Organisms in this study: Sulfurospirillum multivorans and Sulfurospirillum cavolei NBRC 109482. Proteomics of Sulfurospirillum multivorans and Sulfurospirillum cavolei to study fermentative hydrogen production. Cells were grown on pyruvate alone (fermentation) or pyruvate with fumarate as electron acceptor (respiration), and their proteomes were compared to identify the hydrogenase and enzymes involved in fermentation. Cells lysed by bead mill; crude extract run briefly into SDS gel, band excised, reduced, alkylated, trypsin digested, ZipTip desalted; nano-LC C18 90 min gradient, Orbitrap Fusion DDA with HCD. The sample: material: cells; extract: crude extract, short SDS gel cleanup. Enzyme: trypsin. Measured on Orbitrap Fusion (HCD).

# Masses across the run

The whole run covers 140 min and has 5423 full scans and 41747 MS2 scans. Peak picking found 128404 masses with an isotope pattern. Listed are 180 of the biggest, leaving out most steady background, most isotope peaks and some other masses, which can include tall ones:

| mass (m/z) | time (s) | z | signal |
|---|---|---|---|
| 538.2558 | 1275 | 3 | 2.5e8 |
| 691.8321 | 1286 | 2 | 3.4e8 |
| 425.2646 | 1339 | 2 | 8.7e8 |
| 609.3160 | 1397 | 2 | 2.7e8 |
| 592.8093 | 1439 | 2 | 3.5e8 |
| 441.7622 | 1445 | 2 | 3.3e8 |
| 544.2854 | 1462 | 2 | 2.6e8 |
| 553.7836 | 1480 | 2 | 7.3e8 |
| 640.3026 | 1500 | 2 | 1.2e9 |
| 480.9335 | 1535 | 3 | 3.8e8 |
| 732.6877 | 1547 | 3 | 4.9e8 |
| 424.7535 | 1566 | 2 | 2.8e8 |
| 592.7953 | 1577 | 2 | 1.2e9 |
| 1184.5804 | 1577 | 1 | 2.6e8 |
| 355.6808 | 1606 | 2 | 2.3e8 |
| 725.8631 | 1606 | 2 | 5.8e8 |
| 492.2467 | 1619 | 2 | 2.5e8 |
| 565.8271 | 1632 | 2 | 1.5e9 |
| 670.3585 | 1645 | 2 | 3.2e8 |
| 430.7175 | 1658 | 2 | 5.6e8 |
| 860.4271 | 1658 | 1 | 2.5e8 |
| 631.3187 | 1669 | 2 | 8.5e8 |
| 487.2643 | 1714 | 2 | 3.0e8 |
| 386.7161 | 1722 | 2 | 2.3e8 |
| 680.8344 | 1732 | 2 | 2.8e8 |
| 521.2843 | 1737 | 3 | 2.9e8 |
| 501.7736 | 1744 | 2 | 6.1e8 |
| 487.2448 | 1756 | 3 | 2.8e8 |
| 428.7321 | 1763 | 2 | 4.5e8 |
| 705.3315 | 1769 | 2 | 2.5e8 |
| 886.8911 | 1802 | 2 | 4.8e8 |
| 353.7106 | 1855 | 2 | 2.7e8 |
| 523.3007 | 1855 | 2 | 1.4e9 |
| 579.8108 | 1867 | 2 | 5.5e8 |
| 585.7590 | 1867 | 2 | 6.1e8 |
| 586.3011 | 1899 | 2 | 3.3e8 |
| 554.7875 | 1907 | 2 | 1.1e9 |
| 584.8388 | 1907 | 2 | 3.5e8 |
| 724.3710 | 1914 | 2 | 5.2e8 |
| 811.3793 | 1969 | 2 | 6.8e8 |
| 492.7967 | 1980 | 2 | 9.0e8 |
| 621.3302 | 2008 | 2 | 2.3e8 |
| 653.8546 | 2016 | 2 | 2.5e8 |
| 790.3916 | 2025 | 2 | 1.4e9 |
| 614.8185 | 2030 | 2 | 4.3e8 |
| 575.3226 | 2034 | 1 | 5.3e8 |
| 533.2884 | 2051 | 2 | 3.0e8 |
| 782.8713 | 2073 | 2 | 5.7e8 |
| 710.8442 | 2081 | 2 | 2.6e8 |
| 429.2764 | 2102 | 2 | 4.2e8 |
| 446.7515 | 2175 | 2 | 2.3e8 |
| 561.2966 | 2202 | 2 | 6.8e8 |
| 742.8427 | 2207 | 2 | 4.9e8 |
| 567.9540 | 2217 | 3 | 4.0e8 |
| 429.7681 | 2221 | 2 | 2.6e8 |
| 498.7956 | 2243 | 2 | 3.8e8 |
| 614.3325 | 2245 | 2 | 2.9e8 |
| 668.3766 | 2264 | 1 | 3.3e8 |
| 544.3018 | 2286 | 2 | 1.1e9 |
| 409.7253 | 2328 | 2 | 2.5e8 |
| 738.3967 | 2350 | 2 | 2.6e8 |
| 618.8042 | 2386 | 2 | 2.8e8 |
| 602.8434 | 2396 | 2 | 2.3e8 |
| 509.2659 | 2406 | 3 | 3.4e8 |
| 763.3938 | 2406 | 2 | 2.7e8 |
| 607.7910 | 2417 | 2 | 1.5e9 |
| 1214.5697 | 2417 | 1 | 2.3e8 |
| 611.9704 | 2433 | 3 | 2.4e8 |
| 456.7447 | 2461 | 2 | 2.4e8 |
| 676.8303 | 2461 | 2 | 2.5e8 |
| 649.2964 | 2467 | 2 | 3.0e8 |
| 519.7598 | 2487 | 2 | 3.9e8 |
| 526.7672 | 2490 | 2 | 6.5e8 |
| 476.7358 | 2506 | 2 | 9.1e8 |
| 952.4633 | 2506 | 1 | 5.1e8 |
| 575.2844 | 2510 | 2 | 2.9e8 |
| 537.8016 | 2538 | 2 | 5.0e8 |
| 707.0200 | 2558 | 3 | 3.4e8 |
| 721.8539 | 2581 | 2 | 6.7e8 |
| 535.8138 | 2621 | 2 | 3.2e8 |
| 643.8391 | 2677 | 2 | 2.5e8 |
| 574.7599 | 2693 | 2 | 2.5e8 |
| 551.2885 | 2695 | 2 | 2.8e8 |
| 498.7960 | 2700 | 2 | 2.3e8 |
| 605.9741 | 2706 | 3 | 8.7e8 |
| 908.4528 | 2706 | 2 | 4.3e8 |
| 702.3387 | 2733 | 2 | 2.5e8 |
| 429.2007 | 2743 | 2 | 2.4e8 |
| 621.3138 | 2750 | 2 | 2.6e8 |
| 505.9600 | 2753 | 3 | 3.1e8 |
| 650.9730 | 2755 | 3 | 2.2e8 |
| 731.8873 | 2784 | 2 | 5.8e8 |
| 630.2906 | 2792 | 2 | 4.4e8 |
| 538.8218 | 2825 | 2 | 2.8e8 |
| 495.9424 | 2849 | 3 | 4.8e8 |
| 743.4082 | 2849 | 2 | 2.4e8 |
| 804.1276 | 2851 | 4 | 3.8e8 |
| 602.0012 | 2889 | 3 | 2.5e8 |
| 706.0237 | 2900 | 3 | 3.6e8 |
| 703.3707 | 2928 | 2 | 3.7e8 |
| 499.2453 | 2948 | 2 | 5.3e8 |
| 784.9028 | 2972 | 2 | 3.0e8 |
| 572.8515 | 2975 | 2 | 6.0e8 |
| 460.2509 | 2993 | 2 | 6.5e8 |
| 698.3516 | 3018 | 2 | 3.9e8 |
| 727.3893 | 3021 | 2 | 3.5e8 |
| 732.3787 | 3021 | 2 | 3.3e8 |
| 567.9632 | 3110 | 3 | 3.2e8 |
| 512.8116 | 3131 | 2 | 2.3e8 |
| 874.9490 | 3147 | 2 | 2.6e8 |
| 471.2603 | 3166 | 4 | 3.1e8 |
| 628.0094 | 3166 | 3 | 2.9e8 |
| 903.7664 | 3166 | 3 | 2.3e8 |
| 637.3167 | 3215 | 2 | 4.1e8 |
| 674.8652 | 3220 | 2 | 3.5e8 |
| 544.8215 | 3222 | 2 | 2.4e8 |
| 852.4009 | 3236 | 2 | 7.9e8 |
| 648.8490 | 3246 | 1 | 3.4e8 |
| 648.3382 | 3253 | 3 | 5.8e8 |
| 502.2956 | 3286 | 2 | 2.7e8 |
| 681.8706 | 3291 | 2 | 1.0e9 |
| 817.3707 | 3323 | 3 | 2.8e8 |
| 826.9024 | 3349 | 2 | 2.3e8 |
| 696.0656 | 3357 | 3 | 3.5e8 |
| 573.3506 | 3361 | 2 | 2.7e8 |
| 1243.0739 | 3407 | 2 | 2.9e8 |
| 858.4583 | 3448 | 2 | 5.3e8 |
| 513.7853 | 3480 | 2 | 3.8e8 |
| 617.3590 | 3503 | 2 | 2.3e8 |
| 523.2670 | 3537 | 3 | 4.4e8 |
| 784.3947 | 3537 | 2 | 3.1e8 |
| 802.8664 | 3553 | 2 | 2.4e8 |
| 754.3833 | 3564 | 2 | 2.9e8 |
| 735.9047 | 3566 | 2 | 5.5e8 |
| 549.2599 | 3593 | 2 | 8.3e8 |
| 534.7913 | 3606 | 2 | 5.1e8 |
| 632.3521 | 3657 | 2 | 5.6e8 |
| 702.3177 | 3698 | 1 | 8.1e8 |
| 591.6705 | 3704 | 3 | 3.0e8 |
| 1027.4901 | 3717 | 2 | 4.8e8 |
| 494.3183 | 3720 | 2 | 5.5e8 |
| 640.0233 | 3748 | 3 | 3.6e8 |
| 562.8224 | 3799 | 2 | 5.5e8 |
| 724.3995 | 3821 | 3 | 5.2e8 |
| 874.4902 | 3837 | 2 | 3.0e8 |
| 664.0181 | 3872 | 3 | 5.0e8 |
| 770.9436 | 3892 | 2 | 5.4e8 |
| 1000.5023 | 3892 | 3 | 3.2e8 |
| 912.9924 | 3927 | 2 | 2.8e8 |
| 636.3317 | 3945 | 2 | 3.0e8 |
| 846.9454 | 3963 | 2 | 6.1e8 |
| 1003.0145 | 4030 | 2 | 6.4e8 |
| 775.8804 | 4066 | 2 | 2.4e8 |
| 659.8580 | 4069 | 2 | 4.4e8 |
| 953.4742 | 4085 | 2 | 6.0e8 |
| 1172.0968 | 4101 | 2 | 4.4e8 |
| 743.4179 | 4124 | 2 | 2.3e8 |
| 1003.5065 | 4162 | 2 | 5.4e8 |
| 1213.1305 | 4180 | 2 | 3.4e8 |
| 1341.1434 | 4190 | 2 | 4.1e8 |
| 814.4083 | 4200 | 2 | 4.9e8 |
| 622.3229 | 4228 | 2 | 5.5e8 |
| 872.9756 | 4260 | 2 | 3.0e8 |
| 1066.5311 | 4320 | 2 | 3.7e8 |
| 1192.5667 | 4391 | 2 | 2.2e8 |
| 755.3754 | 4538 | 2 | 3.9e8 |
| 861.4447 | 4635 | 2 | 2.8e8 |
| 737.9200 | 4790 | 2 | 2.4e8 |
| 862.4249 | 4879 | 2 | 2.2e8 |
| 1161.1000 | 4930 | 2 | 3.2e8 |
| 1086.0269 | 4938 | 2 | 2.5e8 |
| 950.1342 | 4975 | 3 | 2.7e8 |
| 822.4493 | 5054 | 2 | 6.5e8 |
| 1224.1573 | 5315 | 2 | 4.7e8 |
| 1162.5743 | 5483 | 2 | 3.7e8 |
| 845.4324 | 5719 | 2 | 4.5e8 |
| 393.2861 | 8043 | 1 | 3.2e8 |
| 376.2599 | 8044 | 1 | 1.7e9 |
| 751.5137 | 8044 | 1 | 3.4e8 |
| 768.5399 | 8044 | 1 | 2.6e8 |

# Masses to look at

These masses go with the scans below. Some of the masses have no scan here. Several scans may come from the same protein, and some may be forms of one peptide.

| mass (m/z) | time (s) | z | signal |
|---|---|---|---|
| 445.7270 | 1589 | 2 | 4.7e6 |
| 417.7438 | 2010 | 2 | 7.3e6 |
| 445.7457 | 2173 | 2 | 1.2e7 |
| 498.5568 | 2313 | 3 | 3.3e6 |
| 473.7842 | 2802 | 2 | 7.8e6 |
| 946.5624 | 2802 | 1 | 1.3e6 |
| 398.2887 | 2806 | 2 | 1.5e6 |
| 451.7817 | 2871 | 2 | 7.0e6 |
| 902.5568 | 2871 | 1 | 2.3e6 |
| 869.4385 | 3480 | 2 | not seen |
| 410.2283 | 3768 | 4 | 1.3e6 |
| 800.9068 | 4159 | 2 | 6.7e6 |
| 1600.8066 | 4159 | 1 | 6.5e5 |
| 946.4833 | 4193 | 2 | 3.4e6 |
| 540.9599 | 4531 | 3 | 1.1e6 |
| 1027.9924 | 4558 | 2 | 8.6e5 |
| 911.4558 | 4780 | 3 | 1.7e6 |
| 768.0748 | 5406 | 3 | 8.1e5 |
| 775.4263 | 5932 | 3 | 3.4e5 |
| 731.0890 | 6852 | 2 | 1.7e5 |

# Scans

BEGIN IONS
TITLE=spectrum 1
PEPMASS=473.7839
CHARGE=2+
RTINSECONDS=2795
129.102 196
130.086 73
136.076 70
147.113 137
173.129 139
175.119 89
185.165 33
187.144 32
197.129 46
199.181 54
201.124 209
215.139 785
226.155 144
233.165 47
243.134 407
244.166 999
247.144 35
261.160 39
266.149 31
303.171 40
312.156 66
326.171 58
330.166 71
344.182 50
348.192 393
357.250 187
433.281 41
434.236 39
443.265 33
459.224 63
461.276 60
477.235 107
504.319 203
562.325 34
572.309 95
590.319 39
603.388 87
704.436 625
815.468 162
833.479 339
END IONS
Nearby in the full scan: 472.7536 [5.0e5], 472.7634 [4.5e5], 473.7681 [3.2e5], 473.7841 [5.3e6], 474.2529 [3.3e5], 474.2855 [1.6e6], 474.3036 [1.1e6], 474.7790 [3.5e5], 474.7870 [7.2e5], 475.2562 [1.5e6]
Potential peptides:
1. IETVFLPK: high, 99%
From: rRNA methylase (SMUL_0226, A0AA86DX26)
Interpreted peaks:
129.102 y1-H2O
130.086 y1-NH3
147.113 y1
173.129 internal-TV-CO
201.124 internal-TV
215.139 a2
226.155 y2-H2O
233.165 internal-FL-CO
243.134 b2
244.166 y2
247.144 internal-VF
261.160 internal-FL
312.156 internal-ETV-H2O
326.171 b3-H2O
330.166 internal-ETV
344.182 b3
348.192 internal-TVF
357.250 y3
461.276 internal-TVFL
477.235 internal-ETVF
504.319 y4
562.325 a5
572.309 b5-H2O
590.319 b5
603.388 y5
704.436 y6
815.468 y7-H2O
833.479 y7

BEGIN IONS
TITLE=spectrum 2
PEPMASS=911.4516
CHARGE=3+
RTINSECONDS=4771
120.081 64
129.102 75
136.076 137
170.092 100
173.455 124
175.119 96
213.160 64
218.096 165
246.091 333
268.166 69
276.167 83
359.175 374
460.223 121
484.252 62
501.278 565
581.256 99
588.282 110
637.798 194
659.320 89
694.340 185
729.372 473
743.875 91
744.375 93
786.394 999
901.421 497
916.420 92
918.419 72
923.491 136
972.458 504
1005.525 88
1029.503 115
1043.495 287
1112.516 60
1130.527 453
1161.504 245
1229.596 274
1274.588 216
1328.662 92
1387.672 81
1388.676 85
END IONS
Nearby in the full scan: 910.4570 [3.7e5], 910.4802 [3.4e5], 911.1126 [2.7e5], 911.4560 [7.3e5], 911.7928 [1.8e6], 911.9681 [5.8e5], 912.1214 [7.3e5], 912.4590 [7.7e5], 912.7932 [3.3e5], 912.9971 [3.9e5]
Potential peptides: no reliable match

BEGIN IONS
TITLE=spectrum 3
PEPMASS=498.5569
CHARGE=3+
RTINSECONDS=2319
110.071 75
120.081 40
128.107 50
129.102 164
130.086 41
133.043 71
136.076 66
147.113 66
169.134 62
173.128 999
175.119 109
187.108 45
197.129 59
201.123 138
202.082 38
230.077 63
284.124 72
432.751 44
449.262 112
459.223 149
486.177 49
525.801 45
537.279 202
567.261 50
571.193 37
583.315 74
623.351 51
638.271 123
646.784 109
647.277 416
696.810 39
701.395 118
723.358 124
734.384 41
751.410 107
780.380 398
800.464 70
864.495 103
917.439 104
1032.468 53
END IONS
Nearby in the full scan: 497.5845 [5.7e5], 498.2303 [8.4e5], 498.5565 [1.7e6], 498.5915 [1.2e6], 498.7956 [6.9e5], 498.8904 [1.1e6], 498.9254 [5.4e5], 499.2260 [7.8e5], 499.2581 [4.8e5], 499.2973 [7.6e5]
Potential peptides: no peptide assigned

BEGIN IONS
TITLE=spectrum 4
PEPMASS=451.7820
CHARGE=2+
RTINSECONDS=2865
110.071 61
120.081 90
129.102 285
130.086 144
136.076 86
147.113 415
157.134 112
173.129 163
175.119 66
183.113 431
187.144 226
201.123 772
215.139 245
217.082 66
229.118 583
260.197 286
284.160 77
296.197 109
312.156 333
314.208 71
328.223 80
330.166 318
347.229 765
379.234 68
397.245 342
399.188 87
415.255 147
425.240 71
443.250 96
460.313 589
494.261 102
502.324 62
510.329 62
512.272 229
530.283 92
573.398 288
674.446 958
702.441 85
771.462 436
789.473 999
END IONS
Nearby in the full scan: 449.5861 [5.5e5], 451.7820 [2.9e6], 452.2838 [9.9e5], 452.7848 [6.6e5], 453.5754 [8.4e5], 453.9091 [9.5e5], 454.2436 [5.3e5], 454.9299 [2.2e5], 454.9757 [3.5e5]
Potential peptides:
1. LDTLISIK: high, 99%
From: rRNA methylase (SMUL_0226, A0AA86DX26)
Interpreted peaks:
129.102 y1-H2O
130.086 y1-NH3
147.113 y1
187.144 internal-TL-CO
201.123 a2
215.139 internal-TL
217.082 internal-DT
229.118 b2
260.197 y2
296.197 internal-LIS-H2O
312.156 b3-H2O
314.208 internal-LIS
328.223 internal-TLI
330.166 b3
347.229 y3
415.255 a4
425.240 b4-H2O
443.250 b4
460.313 y4
573.398 y5
674.446 y6
771.462 y7-H2O
789.473 y7

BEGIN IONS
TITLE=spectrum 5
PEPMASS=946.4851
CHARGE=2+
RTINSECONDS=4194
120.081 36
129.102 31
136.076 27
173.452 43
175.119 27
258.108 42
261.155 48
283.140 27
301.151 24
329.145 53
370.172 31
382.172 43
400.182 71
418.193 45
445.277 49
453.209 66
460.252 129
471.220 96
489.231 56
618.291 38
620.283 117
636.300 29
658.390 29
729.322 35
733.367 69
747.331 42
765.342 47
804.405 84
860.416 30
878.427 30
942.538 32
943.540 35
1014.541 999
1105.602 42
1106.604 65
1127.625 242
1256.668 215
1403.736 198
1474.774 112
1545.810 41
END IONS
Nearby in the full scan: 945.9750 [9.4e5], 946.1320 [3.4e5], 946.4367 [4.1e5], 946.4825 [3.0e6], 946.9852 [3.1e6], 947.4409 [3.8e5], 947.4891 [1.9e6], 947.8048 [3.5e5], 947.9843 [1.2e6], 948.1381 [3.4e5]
Potential peptides:
1. TSSAAAFELPIALC(+57.02)PSTR: high, 99%
From: rRNA methylase (SMUL_0226, A0AA86DX26)
Interpreted peaks:
120.081 imm(F)
175.119 y1
258.108 b3-H2O
301.151 internal-SAAA
329.145 b4-H2O
400.182 b5-H2O
418.193 b5
460.252 y4
471.220 b6-H2O
489.231 b6
618.291 b7-H2O
620.283 y5
636.300 b7
733.367 y6
747.331 b8-H2O
765.342 b8
804.405 y7
860.416 b9-H2O
878.427 b9
1014.541 y9
1127.625 y10
1256.668 y11
1403.736 y12
1474.774 y13
1545.810 y14

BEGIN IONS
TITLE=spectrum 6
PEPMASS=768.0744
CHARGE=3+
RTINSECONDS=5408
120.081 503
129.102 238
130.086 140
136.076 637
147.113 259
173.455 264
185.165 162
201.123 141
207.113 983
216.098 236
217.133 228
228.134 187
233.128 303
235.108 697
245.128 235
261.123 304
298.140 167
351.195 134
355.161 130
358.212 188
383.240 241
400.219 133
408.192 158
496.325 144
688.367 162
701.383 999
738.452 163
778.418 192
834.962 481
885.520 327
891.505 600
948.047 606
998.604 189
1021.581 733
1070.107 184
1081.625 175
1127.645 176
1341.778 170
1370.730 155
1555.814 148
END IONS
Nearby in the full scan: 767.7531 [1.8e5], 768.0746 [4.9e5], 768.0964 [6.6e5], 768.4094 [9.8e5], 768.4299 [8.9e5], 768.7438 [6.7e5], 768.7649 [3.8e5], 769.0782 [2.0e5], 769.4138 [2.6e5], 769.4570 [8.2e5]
Potential peptides:
1. SFLNTAINANEELFELLHVK: high, 99%
From: Inositol monophosphatase family protein (SMUL_0703, A0AA86ALG5)
Interpreted peaks:
120.081 imm(F)
129.102 y1-H2O
130.086 y1-NH3
147.113 y1
207.113 a2
235.108 b2
383.240 y3
400.219 internal-LNTA
496.325 y4
738.452 y6
885.520 y7
998.604 y8
1127.645 y9
1370.730 y11
1555.814 y13

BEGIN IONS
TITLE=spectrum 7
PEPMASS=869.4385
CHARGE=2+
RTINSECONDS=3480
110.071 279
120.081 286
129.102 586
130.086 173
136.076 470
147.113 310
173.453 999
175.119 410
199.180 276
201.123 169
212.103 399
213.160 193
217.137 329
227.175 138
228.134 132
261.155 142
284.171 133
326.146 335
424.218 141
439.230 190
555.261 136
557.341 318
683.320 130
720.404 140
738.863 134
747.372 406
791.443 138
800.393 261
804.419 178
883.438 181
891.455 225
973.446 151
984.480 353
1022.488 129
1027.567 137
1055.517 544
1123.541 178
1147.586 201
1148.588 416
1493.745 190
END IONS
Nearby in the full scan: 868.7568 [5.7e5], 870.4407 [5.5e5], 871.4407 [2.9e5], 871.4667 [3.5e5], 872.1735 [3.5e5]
Potential peptides:
1. MIPNNLATSIQMYNK: high, 99%
From: Radical SAM family protein (SMUL_0268, A0AA86DYM4)
Interpreted peaks:
129.102 y1-H2O
130.086 y1-NH3
136.076 imm(Y)
147.113 y1
217.137 a2
261.155 y2
326.146 internal-PNN
424.218 y3
439.230 internal-IPNN
555.261 y4
683.320 y5
738.863 y13-NH3^2+
747.372 y13^2+
883.438 y7
984.480 y8
1055.517 y9
1493.745 y13

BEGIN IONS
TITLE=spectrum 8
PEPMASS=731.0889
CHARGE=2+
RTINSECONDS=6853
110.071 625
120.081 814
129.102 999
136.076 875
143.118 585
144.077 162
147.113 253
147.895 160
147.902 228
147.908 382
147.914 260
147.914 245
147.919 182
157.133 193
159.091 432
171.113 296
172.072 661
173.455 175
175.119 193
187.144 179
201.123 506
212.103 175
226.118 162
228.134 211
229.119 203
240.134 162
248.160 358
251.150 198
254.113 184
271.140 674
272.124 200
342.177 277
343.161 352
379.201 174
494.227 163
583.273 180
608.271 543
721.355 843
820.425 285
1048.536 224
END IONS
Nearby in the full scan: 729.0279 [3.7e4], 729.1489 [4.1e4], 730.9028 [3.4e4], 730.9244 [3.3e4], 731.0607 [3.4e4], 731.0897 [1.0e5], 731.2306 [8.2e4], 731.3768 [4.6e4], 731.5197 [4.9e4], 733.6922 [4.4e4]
Potential peptides: unidentified

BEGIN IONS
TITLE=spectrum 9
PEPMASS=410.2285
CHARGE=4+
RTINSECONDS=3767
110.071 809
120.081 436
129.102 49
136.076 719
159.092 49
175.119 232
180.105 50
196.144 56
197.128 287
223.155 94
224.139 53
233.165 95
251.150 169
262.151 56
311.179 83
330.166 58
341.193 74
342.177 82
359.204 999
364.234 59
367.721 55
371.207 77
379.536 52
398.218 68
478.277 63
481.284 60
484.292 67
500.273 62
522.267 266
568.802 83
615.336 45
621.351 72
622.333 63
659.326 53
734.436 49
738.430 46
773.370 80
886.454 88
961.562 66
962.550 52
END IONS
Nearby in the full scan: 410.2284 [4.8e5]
Potential peptides:
1. QLFLHLLNHYPSR: high, 99%
From: rRNA methylase (SMUL_0226, A0AA86DX26)
Interpreted peaks:
110.071 imm(H)
120.081 imm(F)
136.076 imm(Y)
175.119 y1
180.105 y3^2+
223.155 internal-LH-CO
224.139 b2-H2O
251.150 internal-LH
262.151 y2
311.179 b5-H2O^2+
330.166 y5^2+
341.193 y3-H2O
342.177 y3-NH3
359.204 y3
364.234 internal-LHL
367.721 b6-H2O^2+
371.207 b3-H2O
379.536 y9^3+
398.218 internal-FLH
478.277 internal-HLLN
481.284 b8-H2O^2+
484.292 b4-H2O
500.273 y8^2+
522.267 y4
568.802 y9^2+
621.351 b5-H2O
622.333 b5-NH3
659.326 y5
734.436 b6-H2O
773.370 y6
886.454 y7
961.562 b8-H2O
962.550 b8-NH3

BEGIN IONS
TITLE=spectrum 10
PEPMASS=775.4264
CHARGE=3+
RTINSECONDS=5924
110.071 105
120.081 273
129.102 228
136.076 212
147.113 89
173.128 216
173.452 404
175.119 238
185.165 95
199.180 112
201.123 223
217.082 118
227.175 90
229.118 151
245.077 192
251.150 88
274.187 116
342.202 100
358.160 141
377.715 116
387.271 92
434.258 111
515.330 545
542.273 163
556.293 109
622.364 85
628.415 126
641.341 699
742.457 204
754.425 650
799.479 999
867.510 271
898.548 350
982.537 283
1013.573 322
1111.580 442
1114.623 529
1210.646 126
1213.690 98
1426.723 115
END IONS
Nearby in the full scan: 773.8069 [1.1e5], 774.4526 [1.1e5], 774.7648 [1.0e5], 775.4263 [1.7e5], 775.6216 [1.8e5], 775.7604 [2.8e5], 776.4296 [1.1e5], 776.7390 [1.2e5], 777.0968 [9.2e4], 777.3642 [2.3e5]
Potential peptides:
1. HGSFLVILDEVTDVGNIGAIVR: high, 99%
From: rRNA methylase (SMUL_0226, A0AA86DX26)
Interpreted peaks:
110.071 imm(H)
120.081 imm(F)
173.128 internal-VT-CO
175.119 y1
199.180 internal-IL-CO
201.123 internal-VT
217.082 internal-TD
227.175 internal-IL
229.118 internal-LD
245.077 internal-DE
274.187 y2
342.202 internal-ILD
358.160 internal-LDE
377.715 b7^2+
387.271 y3
434.258 b8^2+
515.330 y5
542.273 b5
556.293 b10^2+
628.415 y6
641.341 b6
742.457 y7
754.425 b7
799.479 y8
867.510 b8
898.548 y9
982.537 b9
1013.573 y10
1111.580 b10
1114.623 y11
1210.646 b11
1213.690 y12
1426.723 b13

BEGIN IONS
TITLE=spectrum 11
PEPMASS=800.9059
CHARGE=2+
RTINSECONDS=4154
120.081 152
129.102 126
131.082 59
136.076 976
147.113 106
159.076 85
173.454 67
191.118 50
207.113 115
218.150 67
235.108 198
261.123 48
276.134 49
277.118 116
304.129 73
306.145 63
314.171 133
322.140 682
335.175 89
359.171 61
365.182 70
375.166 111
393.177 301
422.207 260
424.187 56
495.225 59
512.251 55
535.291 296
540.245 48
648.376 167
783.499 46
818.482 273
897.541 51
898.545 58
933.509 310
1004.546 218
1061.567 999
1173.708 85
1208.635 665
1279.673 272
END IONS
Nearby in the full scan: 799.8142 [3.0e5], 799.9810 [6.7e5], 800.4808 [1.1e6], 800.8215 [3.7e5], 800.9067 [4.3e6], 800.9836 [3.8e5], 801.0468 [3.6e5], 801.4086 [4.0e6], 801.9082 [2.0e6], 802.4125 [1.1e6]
Potential peptides:
1. SAYAFGADGLILSGMK: high, 99%
From: rRNA methylase (SMUL_0226, A0AA86DX26)
Interpreted peaks:
120.081 imm(F)
129.102 y1-H2O
131.082 a2
136.076 imm(Y)
147.113 y1
159.076 b2
207.113 internal-AY-CO
235.108 internal-AY
276.134 internal-AFG
304.129 b3-H2O
306.145 internal-AYA
322.140 b3
335.175 y3
365.182 a4
375.166 b4-H2O
393.177 b4
422.207 y4
512.251 a5
535.291 y5
540.245 b5
648.376 y6
818.482 y8
933.509 y9
1004.546 y10
1061.567 y11
1208.635 y12
1279.673 y13

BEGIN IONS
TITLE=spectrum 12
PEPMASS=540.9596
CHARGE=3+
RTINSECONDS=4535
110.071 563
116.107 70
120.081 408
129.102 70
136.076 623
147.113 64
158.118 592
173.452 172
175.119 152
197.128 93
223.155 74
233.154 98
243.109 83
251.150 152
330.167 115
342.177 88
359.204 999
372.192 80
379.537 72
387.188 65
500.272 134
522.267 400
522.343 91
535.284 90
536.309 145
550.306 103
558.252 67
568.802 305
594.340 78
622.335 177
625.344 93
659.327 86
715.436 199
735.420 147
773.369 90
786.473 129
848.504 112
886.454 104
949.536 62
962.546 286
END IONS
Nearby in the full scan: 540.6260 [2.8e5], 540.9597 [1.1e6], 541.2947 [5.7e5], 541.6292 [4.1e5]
Relative to scan 9, the neutral mass is about 17.03 Da lighter. Shared peaks include scan 9's y3, y4, y5, y5^2+, y6, y7, y8^2+ and y9^2+.
Potential peptides:
1. (-17.03)-QLFLHLLNHYPSR: high, 99%
From: rRNA methylase (SMUL_0226, A0AA86DX26)
Interpreted peaks:
110.071 imm(H)
120.081 imm(F)
136.076 imm(Y)
175.119 y1
197.128 a2
223.155 internal-LH-CO
251.150 internal-LH
330.167 y5^2+
342.177 y3-NH3
359.204 y3
372.192 b3
387.188 y6^2+
500.272 y8^2+
522.267 y4
535.284 parent-NH3^3+
550.306 b9^2+
568.802 y9^2+
594.340 a5
622.335 b5
625.344 y10^2+
659.327 y5
735.420 b6
773.369 y6
848.504 b7
886.454 y7
962.546 b8

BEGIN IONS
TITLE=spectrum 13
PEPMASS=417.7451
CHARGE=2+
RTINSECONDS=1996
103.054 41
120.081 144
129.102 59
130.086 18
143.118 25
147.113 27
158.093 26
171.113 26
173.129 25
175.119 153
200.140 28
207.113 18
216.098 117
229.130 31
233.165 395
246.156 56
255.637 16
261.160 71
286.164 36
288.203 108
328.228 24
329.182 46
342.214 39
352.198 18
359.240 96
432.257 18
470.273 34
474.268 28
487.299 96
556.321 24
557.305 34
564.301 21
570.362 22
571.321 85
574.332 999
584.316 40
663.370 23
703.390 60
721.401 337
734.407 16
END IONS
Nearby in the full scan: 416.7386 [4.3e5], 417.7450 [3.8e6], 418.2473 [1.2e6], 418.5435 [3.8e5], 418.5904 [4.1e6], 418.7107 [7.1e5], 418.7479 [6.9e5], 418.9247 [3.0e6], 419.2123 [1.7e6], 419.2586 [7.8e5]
Potential peptides:
1. LFSQIAR: high, 99%
From: rRNA methylase (SMUL_0226, A0AA86DX26)
Interpreted peaks:
120.081 imm(F)
158.093 y1-NH3
175.119 y1
216.098 internal-SQ
229.130 y2-NH3
233.165 a2
246.156 y2
261.160 b2
329.182 internal-SQI
342.214 y3-NH3
352.198 y6-H2O^2+
359.240 y3
470.273 y4-NH3
487.299 y4
556.321 y5-H2O
557.305 y5-NH3
571.321 b5-H2O
574.332 y5
703.390 y6-H2O
721.401 y6

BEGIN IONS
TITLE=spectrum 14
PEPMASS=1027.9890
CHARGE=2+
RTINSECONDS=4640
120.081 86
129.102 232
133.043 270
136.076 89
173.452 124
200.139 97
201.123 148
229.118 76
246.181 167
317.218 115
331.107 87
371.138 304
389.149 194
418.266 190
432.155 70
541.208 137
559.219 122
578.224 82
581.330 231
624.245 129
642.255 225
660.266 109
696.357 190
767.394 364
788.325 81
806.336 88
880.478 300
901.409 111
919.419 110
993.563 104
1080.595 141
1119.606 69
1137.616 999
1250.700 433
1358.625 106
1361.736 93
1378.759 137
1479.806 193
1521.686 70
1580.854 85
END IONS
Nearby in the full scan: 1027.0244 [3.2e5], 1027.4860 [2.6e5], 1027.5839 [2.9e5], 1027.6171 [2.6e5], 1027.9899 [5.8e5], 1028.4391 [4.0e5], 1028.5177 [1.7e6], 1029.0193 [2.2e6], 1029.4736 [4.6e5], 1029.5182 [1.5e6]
Potential peptides: unassigned

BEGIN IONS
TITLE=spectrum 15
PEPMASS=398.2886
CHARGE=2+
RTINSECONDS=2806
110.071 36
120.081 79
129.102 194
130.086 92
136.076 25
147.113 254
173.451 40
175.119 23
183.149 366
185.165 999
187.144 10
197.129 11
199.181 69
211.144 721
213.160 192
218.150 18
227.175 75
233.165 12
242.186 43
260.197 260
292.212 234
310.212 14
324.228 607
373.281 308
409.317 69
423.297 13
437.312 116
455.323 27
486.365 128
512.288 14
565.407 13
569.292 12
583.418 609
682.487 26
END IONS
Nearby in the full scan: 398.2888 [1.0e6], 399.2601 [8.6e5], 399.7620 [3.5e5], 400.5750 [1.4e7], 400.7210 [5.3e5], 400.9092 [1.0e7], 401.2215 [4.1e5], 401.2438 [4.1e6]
Potential peptides:
1. IVPIILK: high, 99%
From: phosphoribosylglycinamide formyltransferase 1 (SMUL_3190, A0AA86AP82)
Interpreted peaks:
129.102 y1-H2O
130.086 y1-NH3
147.113 y1
183.149 internal-PI-CO
185.165 a2
197.129 internal-VP
199.181 internal-II-CO
211.144 internal-PI
213.160 b2
227.175 internal-II
242.186 y2-H2O
260.197 y2
292.212 y5^2+
310.212 b3
324.228 internal-PII
373.281 y3
423.297 b4
437.312 internal-PIIL
486.365 y4
583.418 y5
682.487 y6

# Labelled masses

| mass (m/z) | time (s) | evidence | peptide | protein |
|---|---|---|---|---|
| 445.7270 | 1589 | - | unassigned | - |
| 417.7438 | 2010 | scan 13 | LFSQIAR | rRNA methylase (A0AA86DX26) |
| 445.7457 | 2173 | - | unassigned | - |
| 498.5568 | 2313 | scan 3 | unassigned | - |
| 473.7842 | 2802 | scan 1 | IETVFLPK | rRNA methylase (A0AA86DX26) |
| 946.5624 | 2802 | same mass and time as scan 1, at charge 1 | IETVFLPK | rRNA methylase (A0AA86DX26) |
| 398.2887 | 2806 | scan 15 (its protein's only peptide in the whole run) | IVPIILK | phosphoribosylglycinamide formyltransferase 1 (A0AA86AP82) (rests on one peptide) |
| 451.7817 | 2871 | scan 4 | LDTLISIK | rRNA methylase (A0AA86DX26) |
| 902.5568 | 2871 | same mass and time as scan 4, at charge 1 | LDTLISIK | rRNA methylase (A0AA86DX26) |
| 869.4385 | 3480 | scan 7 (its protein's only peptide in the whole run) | MIPNNLATSIQMYNK | Radical SAM family protein (A0AA86DYM4) (rests on one peptide) |
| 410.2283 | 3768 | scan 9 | QLFLHLLNHYPSR | rRNA methylase (A0AA86DX26) |
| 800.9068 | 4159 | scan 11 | SAYAFGADGLILSGMK | rRNA methylase (A0AA86DX26) |
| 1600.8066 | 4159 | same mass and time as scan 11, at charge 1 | SAYAFGADGLILSGMK | rRNA methylase (A0AA86DX26) |
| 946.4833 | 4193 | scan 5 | TSSAAAFELPIALC(+57.02)PSTR | rRNA methylase (A0AA86DX26) |
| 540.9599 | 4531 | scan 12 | (-17.03)-QLFLHLLNHYPSR | rRNA methylase (A0AA86DX26) |
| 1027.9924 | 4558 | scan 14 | unassigned | - |
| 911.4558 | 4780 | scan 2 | unassigned | - |
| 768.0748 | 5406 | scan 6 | SFLNTAINANEELFELLHVK | Inositol monophosphatase family protein (A0AA86ALG5) |
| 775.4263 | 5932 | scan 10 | HGSFLVILDEVTDVGNIGAIVR | rRNA methylase (A0AA86DX26) |
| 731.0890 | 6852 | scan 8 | unassigned | - |

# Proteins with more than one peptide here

- Scans 1, 4, 5, 9, 10, 11, 12 and 13: 7 peptides of rRNA methylase (SMUL_0226, A0AA86DX26). These scans cover residues 7-27, 33-39, 81-118, 128-145 and 196-203 of its 227 residues.